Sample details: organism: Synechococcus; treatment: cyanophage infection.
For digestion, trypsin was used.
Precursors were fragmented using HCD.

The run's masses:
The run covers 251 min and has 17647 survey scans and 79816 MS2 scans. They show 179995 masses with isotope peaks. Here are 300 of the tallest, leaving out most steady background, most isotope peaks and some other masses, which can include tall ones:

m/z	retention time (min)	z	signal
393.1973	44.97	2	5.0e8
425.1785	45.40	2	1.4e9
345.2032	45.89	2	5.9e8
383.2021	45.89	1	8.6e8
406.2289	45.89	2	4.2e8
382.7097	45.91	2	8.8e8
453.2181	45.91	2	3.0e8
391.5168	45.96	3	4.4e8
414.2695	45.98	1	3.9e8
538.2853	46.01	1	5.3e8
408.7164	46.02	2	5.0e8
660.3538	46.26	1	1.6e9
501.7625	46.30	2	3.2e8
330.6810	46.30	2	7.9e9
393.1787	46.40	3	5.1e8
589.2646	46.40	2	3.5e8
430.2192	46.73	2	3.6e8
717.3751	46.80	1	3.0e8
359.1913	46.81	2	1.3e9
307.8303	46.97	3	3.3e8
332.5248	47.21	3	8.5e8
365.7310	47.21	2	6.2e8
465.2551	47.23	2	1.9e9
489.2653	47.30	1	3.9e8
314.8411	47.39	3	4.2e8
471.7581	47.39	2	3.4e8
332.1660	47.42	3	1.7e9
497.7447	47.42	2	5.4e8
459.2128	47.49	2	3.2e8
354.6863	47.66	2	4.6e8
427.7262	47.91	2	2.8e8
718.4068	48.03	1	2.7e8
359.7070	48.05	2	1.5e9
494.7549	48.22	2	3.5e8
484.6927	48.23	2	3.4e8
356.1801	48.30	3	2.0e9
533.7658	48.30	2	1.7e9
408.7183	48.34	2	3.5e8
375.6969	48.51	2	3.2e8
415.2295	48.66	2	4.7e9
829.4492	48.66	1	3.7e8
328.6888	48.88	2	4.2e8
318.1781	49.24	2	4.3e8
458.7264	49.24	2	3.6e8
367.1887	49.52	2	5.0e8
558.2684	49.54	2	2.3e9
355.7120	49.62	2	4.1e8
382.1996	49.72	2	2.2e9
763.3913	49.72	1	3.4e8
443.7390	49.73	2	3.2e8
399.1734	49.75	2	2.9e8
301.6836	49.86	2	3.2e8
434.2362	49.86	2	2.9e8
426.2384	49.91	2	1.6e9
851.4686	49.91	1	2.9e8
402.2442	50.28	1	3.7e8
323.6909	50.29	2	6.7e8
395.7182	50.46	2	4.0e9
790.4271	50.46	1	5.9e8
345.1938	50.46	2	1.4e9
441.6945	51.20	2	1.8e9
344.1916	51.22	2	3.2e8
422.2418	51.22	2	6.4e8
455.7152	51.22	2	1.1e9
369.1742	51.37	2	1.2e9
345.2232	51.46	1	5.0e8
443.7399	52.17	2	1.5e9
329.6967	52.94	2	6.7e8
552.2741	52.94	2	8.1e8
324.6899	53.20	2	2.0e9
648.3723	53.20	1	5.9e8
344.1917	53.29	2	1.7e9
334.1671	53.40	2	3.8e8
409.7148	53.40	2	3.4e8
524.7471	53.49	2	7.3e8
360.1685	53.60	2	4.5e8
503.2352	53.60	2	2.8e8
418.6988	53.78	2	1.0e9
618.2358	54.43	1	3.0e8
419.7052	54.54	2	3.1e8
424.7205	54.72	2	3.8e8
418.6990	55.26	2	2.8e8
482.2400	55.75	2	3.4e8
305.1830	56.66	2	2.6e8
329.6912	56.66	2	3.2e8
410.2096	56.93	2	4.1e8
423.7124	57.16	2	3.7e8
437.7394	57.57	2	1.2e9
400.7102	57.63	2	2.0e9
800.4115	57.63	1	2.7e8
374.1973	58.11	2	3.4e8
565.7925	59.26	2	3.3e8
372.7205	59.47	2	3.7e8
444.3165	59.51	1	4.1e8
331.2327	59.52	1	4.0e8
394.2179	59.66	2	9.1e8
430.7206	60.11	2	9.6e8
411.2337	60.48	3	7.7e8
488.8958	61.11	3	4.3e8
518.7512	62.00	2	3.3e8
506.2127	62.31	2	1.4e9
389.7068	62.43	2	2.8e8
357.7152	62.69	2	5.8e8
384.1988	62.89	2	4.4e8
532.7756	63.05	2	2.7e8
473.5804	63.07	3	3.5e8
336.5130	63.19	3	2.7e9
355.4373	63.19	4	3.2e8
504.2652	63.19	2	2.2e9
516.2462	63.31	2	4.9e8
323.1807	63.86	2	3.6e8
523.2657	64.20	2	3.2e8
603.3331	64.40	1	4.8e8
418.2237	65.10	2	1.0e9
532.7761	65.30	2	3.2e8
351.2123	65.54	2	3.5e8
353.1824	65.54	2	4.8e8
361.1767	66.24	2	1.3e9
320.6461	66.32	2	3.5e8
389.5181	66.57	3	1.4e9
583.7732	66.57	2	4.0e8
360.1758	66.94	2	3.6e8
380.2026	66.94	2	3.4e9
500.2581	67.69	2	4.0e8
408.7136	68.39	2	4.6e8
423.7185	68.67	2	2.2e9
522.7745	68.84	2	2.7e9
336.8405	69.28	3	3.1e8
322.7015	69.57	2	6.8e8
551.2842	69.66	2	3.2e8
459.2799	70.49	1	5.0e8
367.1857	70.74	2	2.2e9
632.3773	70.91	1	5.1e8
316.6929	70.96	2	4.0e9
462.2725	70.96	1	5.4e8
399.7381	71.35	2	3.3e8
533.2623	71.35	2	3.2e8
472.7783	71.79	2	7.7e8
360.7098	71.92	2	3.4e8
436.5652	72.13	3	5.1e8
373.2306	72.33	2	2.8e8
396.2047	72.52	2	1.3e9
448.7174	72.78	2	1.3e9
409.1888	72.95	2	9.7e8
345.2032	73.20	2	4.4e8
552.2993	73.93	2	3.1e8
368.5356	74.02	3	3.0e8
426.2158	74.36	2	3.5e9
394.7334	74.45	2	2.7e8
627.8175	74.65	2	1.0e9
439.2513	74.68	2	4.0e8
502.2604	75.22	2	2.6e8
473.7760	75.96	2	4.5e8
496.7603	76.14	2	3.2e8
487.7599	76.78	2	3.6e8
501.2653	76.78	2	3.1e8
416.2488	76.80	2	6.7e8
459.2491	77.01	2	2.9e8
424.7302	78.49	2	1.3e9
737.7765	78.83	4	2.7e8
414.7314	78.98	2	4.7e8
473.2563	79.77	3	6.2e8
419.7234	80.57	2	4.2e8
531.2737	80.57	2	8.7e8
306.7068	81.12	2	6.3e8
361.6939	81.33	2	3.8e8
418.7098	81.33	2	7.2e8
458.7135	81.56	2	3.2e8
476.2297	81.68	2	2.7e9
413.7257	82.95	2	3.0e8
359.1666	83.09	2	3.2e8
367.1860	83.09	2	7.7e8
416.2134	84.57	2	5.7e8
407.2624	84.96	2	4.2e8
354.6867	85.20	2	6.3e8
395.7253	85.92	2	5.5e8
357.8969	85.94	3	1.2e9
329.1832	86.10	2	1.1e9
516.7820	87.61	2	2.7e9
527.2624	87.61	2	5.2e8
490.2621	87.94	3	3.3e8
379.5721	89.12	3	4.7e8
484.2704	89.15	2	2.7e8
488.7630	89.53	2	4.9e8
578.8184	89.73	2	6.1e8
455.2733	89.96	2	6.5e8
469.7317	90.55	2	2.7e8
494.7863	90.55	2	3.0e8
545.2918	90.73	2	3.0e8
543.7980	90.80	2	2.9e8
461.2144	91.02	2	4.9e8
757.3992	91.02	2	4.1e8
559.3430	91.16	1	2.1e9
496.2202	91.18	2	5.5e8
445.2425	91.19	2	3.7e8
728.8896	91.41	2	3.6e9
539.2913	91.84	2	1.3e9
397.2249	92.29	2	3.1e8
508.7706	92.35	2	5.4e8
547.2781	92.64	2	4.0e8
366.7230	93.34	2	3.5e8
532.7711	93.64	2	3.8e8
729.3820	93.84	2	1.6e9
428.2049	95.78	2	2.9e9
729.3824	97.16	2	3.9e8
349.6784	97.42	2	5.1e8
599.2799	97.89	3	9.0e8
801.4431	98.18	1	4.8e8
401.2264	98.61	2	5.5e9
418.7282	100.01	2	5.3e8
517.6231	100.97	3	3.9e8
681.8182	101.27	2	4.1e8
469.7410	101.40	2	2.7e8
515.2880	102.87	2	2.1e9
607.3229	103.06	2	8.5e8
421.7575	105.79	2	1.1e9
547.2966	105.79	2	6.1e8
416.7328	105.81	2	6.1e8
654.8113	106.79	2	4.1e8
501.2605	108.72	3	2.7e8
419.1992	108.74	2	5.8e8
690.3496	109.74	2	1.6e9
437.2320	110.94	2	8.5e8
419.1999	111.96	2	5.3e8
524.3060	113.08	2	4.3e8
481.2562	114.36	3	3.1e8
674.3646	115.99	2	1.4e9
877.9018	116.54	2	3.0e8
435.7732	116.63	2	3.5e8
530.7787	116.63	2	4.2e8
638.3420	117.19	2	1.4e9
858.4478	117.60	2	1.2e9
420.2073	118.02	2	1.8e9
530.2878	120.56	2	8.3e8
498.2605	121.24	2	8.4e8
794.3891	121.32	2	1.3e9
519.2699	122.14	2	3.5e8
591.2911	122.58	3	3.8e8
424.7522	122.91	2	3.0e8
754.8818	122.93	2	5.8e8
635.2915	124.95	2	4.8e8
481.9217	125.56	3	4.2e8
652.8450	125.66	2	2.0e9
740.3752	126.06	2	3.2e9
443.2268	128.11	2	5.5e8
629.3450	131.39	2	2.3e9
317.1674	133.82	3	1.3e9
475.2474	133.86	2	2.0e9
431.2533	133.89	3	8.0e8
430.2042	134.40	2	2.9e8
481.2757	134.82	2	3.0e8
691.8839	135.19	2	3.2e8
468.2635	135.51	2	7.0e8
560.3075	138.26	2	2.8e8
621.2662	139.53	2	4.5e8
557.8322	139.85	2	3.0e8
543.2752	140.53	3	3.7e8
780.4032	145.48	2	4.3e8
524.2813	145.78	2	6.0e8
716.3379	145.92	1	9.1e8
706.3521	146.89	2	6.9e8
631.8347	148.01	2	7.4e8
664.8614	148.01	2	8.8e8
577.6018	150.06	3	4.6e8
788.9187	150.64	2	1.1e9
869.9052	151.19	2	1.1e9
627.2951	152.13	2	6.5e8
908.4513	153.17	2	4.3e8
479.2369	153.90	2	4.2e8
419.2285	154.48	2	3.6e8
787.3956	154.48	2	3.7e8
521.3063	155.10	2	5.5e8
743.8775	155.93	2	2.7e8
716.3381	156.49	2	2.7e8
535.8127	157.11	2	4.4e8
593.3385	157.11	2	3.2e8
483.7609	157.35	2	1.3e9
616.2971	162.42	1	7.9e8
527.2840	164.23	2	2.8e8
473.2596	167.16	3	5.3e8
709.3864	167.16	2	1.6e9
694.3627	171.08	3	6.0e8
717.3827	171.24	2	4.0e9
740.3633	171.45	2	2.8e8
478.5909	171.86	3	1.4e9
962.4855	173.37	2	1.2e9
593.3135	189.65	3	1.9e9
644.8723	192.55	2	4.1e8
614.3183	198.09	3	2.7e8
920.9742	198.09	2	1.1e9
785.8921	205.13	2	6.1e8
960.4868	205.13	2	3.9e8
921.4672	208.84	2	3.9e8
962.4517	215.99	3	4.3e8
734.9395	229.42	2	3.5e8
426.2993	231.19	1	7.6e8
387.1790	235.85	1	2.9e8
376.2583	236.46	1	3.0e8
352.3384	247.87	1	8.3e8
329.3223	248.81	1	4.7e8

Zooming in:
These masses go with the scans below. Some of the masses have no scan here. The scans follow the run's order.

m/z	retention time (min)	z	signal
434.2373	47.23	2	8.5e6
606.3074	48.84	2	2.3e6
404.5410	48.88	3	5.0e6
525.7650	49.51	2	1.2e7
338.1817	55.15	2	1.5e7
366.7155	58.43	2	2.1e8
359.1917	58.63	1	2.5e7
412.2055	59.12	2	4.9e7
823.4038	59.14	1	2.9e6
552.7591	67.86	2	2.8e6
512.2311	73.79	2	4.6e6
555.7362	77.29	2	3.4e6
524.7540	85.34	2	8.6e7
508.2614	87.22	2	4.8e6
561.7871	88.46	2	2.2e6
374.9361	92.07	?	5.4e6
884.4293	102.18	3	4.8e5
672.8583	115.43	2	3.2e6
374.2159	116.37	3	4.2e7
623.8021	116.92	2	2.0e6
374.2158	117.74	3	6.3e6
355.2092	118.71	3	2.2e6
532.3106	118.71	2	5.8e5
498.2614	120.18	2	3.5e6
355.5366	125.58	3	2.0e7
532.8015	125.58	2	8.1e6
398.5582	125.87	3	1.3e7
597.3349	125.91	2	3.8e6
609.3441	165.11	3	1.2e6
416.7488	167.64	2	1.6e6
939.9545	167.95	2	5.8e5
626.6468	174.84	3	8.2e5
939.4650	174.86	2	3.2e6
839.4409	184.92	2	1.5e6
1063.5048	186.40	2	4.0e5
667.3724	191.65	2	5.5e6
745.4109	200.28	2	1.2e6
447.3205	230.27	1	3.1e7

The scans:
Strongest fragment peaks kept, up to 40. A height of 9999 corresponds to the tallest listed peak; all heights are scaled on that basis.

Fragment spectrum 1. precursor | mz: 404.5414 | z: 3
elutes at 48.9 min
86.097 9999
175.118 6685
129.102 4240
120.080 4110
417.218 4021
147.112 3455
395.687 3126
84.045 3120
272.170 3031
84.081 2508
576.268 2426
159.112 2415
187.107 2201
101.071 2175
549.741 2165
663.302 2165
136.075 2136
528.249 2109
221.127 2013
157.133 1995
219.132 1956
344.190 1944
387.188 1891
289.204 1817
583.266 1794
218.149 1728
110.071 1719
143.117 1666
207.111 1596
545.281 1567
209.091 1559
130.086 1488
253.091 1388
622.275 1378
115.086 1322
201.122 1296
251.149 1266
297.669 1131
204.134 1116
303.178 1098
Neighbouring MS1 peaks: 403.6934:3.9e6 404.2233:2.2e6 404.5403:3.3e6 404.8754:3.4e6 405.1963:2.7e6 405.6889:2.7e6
Leading candidate: LLHDSTQNQR (90%)
Annotation:
84.045: imm. Q-17
86.097: imm. L/I
101.071: imm. Q
110.071: imm. H
175.118: y1
303.178: y2
417.218: y3
528.249: y4-17
545.281: y4

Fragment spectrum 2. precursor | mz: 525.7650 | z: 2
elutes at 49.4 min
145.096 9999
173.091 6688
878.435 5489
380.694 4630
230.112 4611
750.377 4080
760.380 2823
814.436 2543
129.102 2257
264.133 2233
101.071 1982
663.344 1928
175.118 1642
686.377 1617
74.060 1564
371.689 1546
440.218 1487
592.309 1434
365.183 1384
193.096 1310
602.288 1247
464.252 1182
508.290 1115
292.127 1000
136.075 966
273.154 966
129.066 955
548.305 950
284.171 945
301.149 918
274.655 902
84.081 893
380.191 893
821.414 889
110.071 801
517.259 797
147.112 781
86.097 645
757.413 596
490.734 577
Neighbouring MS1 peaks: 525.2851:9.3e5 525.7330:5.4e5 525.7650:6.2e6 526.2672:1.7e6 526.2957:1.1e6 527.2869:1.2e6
Leading candidate: TAGASAQVM[Oxidation]AK (99%)
Annotation:
74.060: a1
84.081: imm. K-17
101.071: imm. Q
129.066: internal AG
129.102: y1-18
145.096: a2
147.112: y1
173.091: b2
230.112: b3
273.154: a4
301.149: b4
365.183: y3
464.252: y4
592.309: y5
663.344: y6
686.377: y7-64
750.377: y7
757.413: y8-64
814.436: y9-64
821.414: y8
878.435: y9

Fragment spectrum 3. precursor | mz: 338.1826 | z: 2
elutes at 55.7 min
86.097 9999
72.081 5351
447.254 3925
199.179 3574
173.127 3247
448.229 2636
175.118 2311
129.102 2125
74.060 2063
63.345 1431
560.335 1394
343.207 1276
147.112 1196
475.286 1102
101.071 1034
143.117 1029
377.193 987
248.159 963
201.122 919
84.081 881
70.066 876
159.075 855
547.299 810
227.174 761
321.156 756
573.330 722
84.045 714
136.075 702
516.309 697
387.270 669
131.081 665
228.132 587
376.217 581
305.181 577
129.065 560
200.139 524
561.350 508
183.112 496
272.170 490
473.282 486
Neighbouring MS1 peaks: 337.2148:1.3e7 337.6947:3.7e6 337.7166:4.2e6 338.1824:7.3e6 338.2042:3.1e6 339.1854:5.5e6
Leading candidate: GAVAMAR (95%)
Annotation:
72.081: imm. V
101.071: a2
129.065: b2
175.118: y1
200.139: a3
228.132: b3
377.193: y3
448.229: y4
547.299: y5

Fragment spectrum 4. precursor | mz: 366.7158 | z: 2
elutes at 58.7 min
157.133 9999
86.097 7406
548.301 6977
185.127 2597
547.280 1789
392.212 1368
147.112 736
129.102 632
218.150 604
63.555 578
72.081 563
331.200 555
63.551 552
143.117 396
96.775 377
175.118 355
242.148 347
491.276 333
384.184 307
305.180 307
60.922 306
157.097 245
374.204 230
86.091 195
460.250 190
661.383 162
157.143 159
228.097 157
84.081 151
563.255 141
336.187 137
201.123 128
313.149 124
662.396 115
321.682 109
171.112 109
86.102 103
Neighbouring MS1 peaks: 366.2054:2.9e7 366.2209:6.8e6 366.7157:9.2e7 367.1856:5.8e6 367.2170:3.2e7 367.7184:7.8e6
Leading candidate: not identified

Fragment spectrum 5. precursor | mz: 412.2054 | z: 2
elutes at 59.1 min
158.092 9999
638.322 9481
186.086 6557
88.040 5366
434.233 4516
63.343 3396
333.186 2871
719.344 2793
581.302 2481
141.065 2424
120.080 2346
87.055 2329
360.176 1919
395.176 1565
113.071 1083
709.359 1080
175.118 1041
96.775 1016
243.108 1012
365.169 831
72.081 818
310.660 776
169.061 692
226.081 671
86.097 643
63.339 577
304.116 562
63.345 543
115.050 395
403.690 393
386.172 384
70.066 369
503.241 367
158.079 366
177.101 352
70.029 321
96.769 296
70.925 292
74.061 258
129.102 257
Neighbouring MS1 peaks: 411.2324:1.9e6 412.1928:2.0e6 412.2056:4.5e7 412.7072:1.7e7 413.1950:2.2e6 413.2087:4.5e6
Leading candidate: NAGFTGTR (99%)
Annotation:
74.061: imm. T
87.055: a1
120.080: imm. F
158.092: a2
169.061: b2-17
175.118: y1
186.086: b2
226.081: b3-17
243.108: b3
310.660: y6-18^2
333.186: y3
403.690: precursor-17^2
434.233: y4
581.302: y5
638.322: y6
709.359: y7

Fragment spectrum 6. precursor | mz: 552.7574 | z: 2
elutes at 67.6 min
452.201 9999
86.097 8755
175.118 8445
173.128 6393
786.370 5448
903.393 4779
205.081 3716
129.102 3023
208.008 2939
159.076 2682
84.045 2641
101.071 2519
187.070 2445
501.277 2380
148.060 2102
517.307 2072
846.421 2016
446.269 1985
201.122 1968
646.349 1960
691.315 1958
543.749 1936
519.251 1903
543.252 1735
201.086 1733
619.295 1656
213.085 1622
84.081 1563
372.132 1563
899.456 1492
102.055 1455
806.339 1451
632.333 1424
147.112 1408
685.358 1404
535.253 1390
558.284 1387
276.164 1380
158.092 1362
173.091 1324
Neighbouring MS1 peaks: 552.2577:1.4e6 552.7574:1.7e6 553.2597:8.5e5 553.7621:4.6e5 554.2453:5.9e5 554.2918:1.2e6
Leading candidate: EEAEEAGITR (90%)
Annotation:
84.045: imm. E-18
86.097: imm. L/I
102.055: a1
158.092: y1-17
175.118: y1
276.164: y2
446.269: y4
517.307: y5
543.749: precursor-18^2
646.349: y6
846.421: y8

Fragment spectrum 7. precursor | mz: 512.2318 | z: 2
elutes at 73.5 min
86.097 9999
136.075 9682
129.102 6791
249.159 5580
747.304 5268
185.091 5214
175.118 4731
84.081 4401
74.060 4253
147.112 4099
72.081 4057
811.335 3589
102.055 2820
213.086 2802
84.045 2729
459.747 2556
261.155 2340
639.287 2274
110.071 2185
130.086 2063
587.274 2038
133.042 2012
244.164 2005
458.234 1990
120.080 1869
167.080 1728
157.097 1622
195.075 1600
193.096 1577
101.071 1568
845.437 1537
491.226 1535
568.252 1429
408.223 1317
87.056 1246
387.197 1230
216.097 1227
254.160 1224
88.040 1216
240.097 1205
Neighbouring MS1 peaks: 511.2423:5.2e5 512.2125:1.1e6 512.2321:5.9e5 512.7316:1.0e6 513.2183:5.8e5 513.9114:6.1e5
Leading candidate: LYC[Carbamidomethyl]EAPDR (99%)
Annotation:
84.045: imm. E-18
86.097: imm. L/I
88.040: imm. D
102.055: imm. E
133.042: imm. C(cam)
136.075: imm. Y
175.118: y1
249.159: a2
387.197: y3
458.234: y4
587.274: y5
747.304: y6

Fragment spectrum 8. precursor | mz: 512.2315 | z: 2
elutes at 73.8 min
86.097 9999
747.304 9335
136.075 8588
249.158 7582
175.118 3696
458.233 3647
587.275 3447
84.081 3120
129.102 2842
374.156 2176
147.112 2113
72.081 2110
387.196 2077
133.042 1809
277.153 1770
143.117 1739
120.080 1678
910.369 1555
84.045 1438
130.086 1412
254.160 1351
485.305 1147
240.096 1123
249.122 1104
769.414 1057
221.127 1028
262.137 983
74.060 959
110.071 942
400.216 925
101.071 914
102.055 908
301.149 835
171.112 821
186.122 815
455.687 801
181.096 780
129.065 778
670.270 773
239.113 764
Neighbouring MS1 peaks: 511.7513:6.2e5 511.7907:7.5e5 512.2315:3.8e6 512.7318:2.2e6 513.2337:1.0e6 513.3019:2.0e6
The same precursor as scan 7 and at about the same time. Shared peaks include that scan's y1, y3, y4, y5 and y6.
Leading candidate: LYC[Carbamidomethyl]EAPDR (99%)
Annotation:
84.045: imm. E-18
86.097: imm. L/I
102.055: imm. E
133.042: imm. C(cam)
136.075: imm. Y
175.118: y1
249.158: a2
277.153: b2
374.156: y6^2
387.196: y3
455.687: y7^2
458.233: y4
587.275: y5
747.304: y6
910.369: y7

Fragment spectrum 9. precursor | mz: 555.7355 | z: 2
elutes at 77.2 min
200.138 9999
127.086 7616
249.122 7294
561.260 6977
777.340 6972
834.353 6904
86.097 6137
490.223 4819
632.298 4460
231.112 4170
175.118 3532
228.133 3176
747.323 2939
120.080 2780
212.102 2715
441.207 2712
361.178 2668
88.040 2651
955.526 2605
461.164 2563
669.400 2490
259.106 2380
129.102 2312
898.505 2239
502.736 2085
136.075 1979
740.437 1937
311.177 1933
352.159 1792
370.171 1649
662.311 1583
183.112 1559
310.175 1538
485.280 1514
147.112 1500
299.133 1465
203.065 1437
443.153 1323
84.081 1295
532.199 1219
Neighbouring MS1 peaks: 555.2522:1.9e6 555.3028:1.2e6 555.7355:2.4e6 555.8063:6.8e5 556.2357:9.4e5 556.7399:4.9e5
Leading candidate: EFSDAAEADR (99%)
Annotation:
88.040: imm. D
120.080: imm. F
175.118: y1
249.122: a2
259.106: b2-18
361.178: y3
461.164: b4-18
490.223: y4
532.199: b5-18
561.260: y5
632.298: y6
747.323: y7
834.353: y8

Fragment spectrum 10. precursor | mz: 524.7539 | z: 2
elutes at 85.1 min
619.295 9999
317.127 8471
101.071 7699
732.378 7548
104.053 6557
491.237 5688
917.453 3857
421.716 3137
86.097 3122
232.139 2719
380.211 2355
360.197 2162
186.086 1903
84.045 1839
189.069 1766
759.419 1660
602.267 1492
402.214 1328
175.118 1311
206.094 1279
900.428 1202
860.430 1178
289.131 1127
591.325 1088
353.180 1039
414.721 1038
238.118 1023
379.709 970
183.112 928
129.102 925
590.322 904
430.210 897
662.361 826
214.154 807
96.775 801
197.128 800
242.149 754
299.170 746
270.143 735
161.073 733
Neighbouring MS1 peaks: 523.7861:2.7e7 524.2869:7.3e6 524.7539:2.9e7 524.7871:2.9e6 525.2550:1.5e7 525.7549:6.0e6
Leading candidate: MGQIQMQGR (99%)
Annotation:
84.045: imm. Q-17
86.097: imm. L/I
101.071: imm. Q
104.053: imm. M
161.073: a2
175.118: y1
186.086: internal GQ
189.069: b2
214.154: internal QI-28
232.139: y2
242.149: internal QI
289.131: a3
299.170: internal GQI
317.127: b3
360.197: y3
402.214: a4
430.210: b4
491.237: y4
602.267: y5-17
619.295: y5
732.378: y6
860.430: y7
900.428: y8-17
917.453: y8

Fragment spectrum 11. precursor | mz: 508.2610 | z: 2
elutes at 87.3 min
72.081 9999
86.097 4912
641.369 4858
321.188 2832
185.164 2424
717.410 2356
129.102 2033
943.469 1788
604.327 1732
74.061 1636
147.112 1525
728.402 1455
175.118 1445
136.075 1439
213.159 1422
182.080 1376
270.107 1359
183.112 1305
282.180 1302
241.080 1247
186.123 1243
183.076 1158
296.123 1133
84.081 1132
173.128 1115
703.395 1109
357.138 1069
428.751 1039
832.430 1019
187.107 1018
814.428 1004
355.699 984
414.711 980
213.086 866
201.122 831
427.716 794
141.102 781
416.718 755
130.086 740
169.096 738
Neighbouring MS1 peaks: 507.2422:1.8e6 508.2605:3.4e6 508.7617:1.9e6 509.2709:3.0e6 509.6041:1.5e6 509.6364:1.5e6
Leading candidate: [Acetyl]-TGSSPALNAR (90%)
Annotation:
74.061: imm. T
86.097: imm. L/I
175.118: y1
183.076: b2-18
270.107: b3-18
282.180: internal PAL
321.188: y6^2
355.699: y7-18^2
357.138: b4-18
641.369: y6
728.402: y7

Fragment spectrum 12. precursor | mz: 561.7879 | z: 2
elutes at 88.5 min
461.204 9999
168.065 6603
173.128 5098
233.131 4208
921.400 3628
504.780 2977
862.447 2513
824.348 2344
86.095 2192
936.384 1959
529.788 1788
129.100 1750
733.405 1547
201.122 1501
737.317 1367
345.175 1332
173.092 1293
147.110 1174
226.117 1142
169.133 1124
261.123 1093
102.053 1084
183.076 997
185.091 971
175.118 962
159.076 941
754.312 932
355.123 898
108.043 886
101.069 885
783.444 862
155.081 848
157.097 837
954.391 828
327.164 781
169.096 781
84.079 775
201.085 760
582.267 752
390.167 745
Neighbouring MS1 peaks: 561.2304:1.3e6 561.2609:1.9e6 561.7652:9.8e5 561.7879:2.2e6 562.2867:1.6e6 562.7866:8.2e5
Leading candidate: M[Oxidation]IETSGVIEK (90%)
Annotation:
84.079: imm. K-17
86.095: imm. L/I
102.053: imm. E
129.100: y1-18
147.110: y1
233.131: a2
261.123: b2
390.167: b3
529.788: precursor-64^2
733.405: y7
862.447: y8

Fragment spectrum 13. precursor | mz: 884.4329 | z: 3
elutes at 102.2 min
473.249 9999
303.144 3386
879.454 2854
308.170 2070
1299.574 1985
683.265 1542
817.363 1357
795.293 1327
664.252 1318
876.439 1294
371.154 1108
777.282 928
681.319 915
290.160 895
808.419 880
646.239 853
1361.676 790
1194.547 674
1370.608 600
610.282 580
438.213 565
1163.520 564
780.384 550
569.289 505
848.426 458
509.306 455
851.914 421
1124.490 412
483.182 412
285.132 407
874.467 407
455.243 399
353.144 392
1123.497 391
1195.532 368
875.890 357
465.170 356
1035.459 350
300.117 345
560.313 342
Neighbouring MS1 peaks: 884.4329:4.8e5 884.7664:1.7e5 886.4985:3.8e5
Leading candidate: none found

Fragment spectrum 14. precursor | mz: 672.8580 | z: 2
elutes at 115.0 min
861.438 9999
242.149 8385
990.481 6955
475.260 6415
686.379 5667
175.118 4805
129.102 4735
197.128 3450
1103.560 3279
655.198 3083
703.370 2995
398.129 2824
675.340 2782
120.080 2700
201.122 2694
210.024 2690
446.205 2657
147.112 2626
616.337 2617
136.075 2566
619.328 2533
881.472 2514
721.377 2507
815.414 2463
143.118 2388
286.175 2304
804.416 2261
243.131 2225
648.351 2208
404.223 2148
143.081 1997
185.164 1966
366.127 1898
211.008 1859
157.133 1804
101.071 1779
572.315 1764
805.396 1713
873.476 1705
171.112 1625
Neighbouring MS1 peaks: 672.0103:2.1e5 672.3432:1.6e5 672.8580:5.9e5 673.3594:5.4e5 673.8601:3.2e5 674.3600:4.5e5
Leading candidate: AAVLEGTSGAELAR (99%)
Annotation:
143.081: b2
175.118: y1
242.149: b3
616.337: y6
703.370: y7
804.416: y8
861.438: y9
990.481: y10
1103.560: y11

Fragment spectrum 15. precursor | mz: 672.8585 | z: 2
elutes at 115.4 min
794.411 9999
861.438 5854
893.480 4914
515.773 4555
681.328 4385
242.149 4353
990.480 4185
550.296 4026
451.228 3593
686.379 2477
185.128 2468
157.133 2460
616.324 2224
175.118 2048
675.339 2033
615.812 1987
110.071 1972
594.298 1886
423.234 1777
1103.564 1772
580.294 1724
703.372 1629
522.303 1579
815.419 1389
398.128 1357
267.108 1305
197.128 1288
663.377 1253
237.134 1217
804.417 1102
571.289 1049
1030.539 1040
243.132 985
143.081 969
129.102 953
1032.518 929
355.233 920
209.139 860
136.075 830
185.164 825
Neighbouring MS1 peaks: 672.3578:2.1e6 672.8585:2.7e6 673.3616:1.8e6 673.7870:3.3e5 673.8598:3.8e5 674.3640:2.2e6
The same precursor as scan 14 and at about the same time. The peaks in common include scan 14's b2, b3, y1, y7, y8, y9, y10 and y11.
Leading candidate: AAVLEGTSGAELAR (99%)
Annotation:
143.081: b2
175.118: y1
242.149: b3
355.233: b4
703.372: y7
804.417: y8
861.438: y9
990.480: y10
1103.564: y11

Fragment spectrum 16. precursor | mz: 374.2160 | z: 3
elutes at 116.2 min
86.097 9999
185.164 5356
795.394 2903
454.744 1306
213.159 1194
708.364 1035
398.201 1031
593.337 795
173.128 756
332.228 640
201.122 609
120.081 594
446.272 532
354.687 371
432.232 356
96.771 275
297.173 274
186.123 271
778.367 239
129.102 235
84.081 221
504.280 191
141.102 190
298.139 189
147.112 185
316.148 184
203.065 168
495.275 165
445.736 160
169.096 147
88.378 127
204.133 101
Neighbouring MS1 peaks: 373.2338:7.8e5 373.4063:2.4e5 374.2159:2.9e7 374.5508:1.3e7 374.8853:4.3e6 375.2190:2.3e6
Leading candidate: LVLSDFNK[Carbamidomethyl]K (60%); LVLSDFNKK[Carbamidomethyl] (15%); other (25%)
Positional isomers that this scan does not fully resolve.
Annotation, taking the likeliest candidate:
84.081: imm. K-17
86.097: imm. L/I
120.081: imm. F
129.102: y1-18
147.112: y1
173.128: internal LS-28
185.164: a2
201.122: internal LS
203.065: internal SD
213.159: b2
297.173: y4^2
298.139: internal LSD-18
316.148: internal LSD
332.228: y2
354.687: y5^2
398.201: y6^2
445.736: y7-18^2
446.272: y3
454.744: y7^2
495.275: y8-18^2
504.280: y8^2
593.337: y4
708.364: y5
778.367: y6-17
795.394: y6

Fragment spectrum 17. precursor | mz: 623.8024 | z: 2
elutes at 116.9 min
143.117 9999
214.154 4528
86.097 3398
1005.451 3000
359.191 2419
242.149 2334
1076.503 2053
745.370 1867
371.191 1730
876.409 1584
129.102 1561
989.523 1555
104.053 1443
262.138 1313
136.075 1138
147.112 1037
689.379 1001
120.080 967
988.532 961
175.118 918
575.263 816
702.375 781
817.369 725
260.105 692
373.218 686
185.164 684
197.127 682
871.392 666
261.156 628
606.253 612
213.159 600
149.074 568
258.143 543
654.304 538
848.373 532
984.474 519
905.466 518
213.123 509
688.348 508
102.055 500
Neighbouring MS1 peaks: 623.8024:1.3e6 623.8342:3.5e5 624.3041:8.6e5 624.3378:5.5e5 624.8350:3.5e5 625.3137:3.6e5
Leading candidate: [Carbamidomethyl]-LAEMGITDPDK (70%); other (30%)
Annotation:
86.097: imm. L/I
102.055: imm. E
104.053: imm. M
129.102: y1-18
143.117: a1
147.112: y1
214.154: a2
242.149: b2
262.138: y2
359.191: y3
371.191: b3
575.263: y5
688.348: y6
745.370: y7
876.409: y8
1005.451: y9

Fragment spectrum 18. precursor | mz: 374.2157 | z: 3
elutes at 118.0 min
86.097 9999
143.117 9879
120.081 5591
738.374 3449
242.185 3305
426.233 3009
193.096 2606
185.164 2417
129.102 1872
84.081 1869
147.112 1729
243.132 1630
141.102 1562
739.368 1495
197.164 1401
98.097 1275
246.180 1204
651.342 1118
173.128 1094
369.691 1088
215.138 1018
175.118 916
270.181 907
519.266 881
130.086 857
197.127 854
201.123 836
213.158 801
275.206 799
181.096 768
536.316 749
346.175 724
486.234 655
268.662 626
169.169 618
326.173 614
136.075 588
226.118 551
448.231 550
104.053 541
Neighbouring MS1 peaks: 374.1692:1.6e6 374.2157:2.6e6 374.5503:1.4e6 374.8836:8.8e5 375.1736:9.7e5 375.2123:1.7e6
Leading candidate: [Carbamidomethyl]-LVLSDFNKK (70%); other (30%)
Annotation:
84.081: imm. K-17
86.097: imm. L/I
120.081: imm. F
129.102: y1-18
130.086: y1-17
143.117: a1
147.112: y1
173.128: internal LS-28
185.164: internal VL-28
201.123: internal LS
213.158: internal VL
242.185: a2
268.662: y4^2
270.181: b2
275.206: y2
326.173: y5^2
369.691: y6^2
426.233: y7^2
536.316: y4
651.342: y5
738.374: y6

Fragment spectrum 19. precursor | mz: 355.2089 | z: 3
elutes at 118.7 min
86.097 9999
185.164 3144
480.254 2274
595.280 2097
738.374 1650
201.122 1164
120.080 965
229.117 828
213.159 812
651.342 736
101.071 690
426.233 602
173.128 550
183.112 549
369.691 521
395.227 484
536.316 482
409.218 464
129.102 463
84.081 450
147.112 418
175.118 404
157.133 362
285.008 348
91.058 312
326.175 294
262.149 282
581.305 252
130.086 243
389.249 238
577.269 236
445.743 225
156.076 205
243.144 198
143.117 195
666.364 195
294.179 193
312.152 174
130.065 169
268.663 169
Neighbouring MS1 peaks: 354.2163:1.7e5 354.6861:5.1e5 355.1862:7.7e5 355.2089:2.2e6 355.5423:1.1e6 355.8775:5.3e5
Leading candidate: LVLSDFNKK (99%)
Annotation:
84.081: imm. K-17
86.097: imm. L/I
120.080: imm. F
129.102: y1-18
130.086: y1-17
147.112: y1
173.128: internal LS-28
183.112: internal LS-18
185.164: a2
201.122: internal LS
213.159: b2
243.144: internal NK
268.663: y4^2
326.175: y5^2
369.691: y6^2
389.249: y3
426.233: y7^2
536.316: y4
651.342: y5
738.374: y6

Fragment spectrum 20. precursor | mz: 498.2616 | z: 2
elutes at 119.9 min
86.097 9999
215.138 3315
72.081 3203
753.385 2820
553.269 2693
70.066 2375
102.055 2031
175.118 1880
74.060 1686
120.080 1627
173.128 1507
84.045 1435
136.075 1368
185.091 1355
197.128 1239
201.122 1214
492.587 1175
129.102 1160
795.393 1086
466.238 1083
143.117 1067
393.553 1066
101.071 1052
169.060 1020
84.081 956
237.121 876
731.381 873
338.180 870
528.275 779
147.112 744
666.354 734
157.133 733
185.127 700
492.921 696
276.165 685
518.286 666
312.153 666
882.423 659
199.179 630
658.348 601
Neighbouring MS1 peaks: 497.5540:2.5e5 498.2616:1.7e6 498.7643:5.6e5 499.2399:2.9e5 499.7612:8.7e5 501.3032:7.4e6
Leading candidate: EISLSQYR (90%); LSAGDLTYR (5%)
Different peptides fit this precursor.
Annotation, taking the likeliest candidate:
84.045: imm. E-18
86.097: imm. L/I
101.071: imm. Q
102.055: a1
136.075: imm. Y
173.128: internal IS-28
175.118: y1
201.122: internal IS
215.138: a2
312.153: b3-18
338.180: y2
466.238: y3
553.269: y4
666.354: y5
753.385: y6

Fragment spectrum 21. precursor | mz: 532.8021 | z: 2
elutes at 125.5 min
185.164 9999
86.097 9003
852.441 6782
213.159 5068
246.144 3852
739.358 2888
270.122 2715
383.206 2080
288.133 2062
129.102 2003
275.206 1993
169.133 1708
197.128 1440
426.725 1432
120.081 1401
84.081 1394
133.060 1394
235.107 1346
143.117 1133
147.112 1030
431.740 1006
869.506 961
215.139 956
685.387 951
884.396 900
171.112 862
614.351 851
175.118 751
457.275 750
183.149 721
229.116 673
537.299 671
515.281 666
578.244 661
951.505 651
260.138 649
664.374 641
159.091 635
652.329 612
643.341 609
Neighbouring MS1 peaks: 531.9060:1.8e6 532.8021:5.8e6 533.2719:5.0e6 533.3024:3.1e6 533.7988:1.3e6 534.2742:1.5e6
Against scan 19, the neutral mass is about 0.98 Da heavier. Shared peaks include scan 19's b2 and y1. Moved by the same mass, divided by the ion's charge: that scan's y4 to 537.299, y5 to 652.329, y6 to 739.358, y7^2 to 426.725.
Leading candidate: LVLSDFN[Deamidated]KK (95%)
Annotation:
84.081: imm. K-17
86.097: imm. L/I
120.081: imm. F
129.102: y1-18
147.112: y1
185.164: a2
213.159: b2
275.206: y2
426.725: y7^2
537.299: y4
652.329: y5
739.358: y6
852.441: y7
951.505: y8

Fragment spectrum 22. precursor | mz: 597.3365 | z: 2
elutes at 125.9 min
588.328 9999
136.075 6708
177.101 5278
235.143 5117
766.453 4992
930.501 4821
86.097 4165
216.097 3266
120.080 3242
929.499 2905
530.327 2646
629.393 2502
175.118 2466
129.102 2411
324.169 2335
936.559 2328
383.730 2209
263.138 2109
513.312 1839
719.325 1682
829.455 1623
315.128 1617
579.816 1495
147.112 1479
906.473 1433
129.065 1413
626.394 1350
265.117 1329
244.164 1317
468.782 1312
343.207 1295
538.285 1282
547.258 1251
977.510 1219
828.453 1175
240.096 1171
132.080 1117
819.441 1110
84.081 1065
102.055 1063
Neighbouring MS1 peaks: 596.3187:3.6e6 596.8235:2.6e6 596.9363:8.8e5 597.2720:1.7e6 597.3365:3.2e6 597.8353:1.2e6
Leading candidate: EQGIHVLLER (99%)
Annotation:
86.097: imm. L/I
102.055: a1
175.118: y1
240.096: b2-18
315.128: b3
383.730: y6^2
468.782: y8^2
530.327: y4
547.258: b5-18
588.328: precursor-18^2
629.393: y5
766.453: y6
936.559: y8

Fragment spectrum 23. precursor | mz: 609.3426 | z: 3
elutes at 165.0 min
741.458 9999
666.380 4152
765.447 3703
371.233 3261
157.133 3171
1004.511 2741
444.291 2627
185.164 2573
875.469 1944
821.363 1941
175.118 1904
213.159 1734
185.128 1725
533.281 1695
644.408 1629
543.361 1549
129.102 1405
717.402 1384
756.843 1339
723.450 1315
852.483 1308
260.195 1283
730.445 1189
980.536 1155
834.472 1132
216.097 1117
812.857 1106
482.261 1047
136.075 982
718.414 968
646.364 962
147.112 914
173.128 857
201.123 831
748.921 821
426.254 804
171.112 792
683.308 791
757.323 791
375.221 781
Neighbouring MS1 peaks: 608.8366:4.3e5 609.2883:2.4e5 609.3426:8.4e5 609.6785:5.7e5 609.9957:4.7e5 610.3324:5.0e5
Leading candidate: no reliable match

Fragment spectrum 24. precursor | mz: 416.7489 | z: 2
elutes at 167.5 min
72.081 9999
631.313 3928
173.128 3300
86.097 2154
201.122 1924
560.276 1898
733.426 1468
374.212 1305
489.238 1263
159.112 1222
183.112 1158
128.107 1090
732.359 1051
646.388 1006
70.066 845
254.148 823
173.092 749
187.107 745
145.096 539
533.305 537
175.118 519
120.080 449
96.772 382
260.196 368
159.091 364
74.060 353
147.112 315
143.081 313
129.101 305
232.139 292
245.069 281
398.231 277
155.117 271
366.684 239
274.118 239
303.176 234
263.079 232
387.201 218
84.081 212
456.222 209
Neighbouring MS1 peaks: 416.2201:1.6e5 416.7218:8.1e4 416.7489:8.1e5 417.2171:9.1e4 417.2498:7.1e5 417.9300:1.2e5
Leading candidate: VSLSWLK (95%)
Annotation:
72.081: imm. V
84.081: imm. K-17
86.097: imm. L/I
129.101: y1-18
147.112: y1
159.091: imm. W
159.112: a2
173.128: internal SL-28
183.112: internal SL-18
187.107: b2
201.122: internal SL
260.196: y2
274.118: internal SW
387.201: internal LSW
533.305: y4
646.388: y5
733.426: y6

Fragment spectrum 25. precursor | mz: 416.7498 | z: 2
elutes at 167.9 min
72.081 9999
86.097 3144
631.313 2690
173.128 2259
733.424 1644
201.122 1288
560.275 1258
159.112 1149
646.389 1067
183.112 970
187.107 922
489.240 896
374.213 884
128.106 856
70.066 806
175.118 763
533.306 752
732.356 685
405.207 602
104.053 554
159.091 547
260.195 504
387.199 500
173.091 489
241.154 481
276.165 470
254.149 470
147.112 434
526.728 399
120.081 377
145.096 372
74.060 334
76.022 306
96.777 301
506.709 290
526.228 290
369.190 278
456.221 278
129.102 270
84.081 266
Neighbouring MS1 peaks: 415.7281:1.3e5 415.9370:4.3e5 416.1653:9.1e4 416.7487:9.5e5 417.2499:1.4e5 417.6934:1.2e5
Same precursor as scan 24 and at about the same time. Recurring here: that scan's b2, y1, y2, y4, y5 and y6.
Leading candidate: VSLSWLK (95%)
Annotation:
72.081: imm. V
84.081: imm. K-17
86.097: imm. L/I
129.102: y1-18
147.112: y1
159.091: imm. W
159.112: a2
173.128: internal SL-28
183.112: internal SL-18
187.107: b2
201.122: internal SL
260.195: y2
369.190: internal LSW-18
387.199: internal LSW
533.306: y4
646.389: y5
733.424: y6

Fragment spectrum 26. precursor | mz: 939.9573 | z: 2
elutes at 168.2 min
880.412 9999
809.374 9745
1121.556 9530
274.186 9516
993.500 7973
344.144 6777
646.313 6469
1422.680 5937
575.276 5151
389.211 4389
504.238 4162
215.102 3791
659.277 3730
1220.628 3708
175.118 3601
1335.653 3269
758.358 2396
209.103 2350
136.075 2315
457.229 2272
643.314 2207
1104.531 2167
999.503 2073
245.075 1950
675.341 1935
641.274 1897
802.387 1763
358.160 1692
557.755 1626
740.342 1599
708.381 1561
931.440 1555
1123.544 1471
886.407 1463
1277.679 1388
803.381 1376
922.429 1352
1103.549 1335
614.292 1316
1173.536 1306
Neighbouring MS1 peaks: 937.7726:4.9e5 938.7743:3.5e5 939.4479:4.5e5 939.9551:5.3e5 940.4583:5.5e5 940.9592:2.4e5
Leading candidate: VDELSDVQLAYAAN[Deamidated]DVR (99%)
Annotation:
136.075: imm. Y
175.118: y1
215.102: b2
245.075: internal DE
274.186: y2
344.144: b3
358.160: internal DEL
389.211: y3
457.229: b4
504.238: y4
575.276: y5
641.274: b6-18
646.313: y6
740.342: b7-18
758.358: b7
809.374: y7
880.412: y8
886.407: b8
931.440: precursor-17^2
993.500: y9
999.503: b9
1103.549: y10-18
1104.531: y10-17
1121.556: y10
1220.628: y11
1335.653: y12
1422.680: y13

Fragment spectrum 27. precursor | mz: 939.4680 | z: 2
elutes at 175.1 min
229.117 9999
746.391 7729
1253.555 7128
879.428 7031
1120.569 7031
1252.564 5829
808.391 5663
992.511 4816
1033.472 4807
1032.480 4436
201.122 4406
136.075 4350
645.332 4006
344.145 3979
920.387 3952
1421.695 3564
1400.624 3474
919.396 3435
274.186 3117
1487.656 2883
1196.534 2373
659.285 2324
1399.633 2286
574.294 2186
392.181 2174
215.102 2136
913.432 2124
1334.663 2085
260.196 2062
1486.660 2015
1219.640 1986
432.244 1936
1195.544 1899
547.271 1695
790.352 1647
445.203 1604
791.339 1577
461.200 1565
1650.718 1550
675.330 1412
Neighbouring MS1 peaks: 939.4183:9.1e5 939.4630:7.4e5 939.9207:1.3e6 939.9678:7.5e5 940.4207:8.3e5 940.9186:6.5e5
Relative to scan 26, the neutral mass is about 0.98 Da lighter. Recurring here: that scan's b2, b3 and y2. Moved by the same mass: scan 26's y5 to 574.294, y6 to 645.332, y7 to 808.391, y8 to 879.428, y9 to 992.511.
Leading candidate: VDELSDVQLAYAANDVR (99%)
Annotation:
136.075: imm. Y
215.102: b2
274.186: y2
344.145: b3
574.294: y5
645.332: y6
659.285: b6
808.391: y7
879.428: y8
992.511: y9
1120.569: y10
1219.640: y11
1334.663: y12
1421.695: y13

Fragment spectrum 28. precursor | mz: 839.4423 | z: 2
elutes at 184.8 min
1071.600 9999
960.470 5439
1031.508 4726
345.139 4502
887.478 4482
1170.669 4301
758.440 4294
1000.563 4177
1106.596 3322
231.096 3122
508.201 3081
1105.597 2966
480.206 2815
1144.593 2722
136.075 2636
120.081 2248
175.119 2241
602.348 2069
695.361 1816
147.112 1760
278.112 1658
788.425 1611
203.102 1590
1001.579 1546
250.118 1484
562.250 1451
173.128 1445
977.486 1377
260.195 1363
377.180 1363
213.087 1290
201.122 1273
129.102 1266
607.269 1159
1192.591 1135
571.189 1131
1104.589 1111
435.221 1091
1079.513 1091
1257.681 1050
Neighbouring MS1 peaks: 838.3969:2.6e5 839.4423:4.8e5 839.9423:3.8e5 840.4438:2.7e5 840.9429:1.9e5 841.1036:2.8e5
Leading candidate: TENYVALEGVNLDIK (90%)
Annotation:
129.102: y1-18
136.075: imm. Y
147.112: y1
203.102: a2
213.087: b2-18
231.096: b2
250.118: internal NY-28
260.195: y2
278.112: internal NY
345.139: b3
377.180: internal NYV
480.206: a4
508.201: b4
602.348: y5
607.269: b5
758.440: y7
887.478: y8
1000.563: y9
1071.600: y10
1170.669: y11

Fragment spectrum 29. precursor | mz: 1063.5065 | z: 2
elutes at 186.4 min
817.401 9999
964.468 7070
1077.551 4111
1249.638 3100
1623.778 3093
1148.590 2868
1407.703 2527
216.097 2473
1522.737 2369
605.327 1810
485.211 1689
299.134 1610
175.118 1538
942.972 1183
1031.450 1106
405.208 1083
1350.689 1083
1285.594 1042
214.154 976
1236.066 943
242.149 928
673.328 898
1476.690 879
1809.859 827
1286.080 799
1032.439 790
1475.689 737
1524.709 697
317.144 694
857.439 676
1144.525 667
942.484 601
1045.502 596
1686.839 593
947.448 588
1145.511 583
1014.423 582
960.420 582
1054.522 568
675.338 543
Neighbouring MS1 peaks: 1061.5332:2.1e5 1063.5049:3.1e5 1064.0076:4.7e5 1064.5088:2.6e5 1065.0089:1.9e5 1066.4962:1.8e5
Leading candidate: NTTWTDGTTALFPDTVTER (99%)
Annotation:
175.118: y1
216.097: b2
299.134: b3-18
317.144: b3
405.208: y3
485.211: b4-18
605.327: y5
817.401: y7
947.448: y8-17
964.468: y8
1077.551: y9
1144.525: b11-18
1145.511: b11-17
1148.590: y10
1249.638: y11
1350.689: y12
1407.703: y13
1522.737: y14
1623.778: y15
1809.859: y16

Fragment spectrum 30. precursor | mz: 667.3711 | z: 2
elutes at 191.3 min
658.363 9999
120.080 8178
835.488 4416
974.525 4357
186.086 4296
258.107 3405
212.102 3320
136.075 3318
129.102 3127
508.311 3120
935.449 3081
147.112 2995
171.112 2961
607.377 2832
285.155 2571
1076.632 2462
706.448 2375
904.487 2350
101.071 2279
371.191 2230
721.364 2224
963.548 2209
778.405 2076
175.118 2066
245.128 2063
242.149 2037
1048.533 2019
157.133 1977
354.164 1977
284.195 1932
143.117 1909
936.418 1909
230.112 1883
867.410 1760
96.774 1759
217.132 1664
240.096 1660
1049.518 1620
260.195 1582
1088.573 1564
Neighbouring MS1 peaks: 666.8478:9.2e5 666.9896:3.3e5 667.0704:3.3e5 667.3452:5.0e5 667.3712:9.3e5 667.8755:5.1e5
Leading candidate: QELQEVVTFLK (99%)
Annotation:
101.071: a1
120.080: imm. F
129.102: y1-18
147.112: y1
230.112: a2
240.096: b2-18
242.149: internal LQ
258.107: b2
260.195: y2
354.164: b3-17
371.191: b3
508.311: y4
607.377: y5
658.363: precursor-18^2
706.448: y6
835.488: y7
963.548: y8
1076.632: y9

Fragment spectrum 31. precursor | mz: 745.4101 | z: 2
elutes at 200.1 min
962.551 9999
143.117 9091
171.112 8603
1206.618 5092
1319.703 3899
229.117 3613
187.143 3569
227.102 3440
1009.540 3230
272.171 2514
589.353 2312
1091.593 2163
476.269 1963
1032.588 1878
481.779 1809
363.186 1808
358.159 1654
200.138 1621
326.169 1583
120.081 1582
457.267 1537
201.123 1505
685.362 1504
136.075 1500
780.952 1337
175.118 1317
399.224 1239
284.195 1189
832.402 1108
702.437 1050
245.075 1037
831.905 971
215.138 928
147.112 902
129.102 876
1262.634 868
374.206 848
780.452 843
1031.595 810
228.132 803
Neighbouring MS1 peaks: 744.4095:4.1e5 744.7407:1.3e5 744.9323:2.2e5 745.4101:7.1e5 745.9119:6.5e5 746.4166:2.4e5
Leading candidate: AVLDEPYILLTDK (99%)
Annotation:
129.102: y1-18
136.075: imm. Y
143.117: a2
147.112: y1
171.112: b2
187.143: internal LT-28
201.123: internal LD-28
215.138: internal LT
227.102: internal EP
229.117: internal LD
245.075: internal DE
284.195: b3
358.159: internal LDE
363.186: y3
374.206: internal PYI
399.224: b4
476.269: y4
481.779: y8^2
589.353: y5
702.437: y6
962.551: y8
1091.593: y9
1206.618: y10
1319.703: y11

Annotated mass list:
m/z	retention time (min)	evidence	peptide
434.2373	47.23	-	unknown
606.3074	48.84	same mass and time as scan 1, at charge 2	LLHDSTQNQR
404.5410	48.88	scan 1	LLHDSTQNQR
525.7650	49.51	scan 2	TAGASAQVM[Oxidation]AK
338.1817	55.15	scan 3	GAVAMAR
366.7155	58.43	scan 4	unknown
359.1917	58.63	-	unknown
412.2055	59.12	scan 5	NAGFTGTR
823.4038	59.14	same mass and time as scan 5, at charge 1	NAGFTGTR
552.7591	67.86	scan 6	EEAEEAGITR
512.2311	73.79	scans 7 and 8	LYC[Carbamidomethyl]EAPDR
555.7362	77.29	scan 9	EFSDAAEADR
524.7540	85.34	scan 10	MGQIQMQGR
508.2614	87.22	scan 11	[Acetyl]-TGSSPALNAR
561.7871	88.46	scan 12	M[Oxidation]IETSGVIEK
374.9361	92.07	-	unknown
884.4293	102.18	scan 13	unknown
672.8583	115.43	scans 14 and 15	AAVLEGTSGAELAR
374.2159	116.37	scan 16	LVLSDFNK[Carbamidomethyl]K (uncertain)
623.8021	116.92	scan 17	[Carbamidomethyl]-LAEMGITDPDK (uncertain)
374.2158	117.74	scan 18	[Carbamidomethyl]-LVLSDFNKK (uncertain)
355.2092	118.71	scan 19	LVLSDFNKK
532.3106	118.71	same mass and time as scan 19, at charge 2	LVLSDFNKK
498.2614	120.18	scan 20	EISLSQYR
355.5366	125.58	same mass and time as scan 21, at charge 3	LVLSDFN[Deamidated]KK
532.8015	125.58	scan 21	LVLSDFN[Deamidated]KK
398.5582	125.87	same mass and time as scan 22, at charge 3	EQGIHVLLER
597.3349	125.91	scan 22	EQGIHVLLER
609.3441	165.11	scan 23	unknown
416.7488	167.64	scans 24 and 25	VSLSWLK
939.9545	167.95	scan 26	VDELSDVQLAYAAN[Deamidated]DVR
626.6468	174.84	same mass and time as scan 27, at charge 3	VDELSDVQLAYAANDVR
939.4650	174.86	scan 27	VDELSDVQLAYAANDVR
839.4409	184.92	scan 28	TENYVALEGVNLDIK
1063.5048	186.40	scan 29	NTTWTDGTTALFPDTVTER
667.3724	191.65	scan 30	QELQEVVTFLK
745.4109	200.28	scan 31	AVLDEPYILLTDK
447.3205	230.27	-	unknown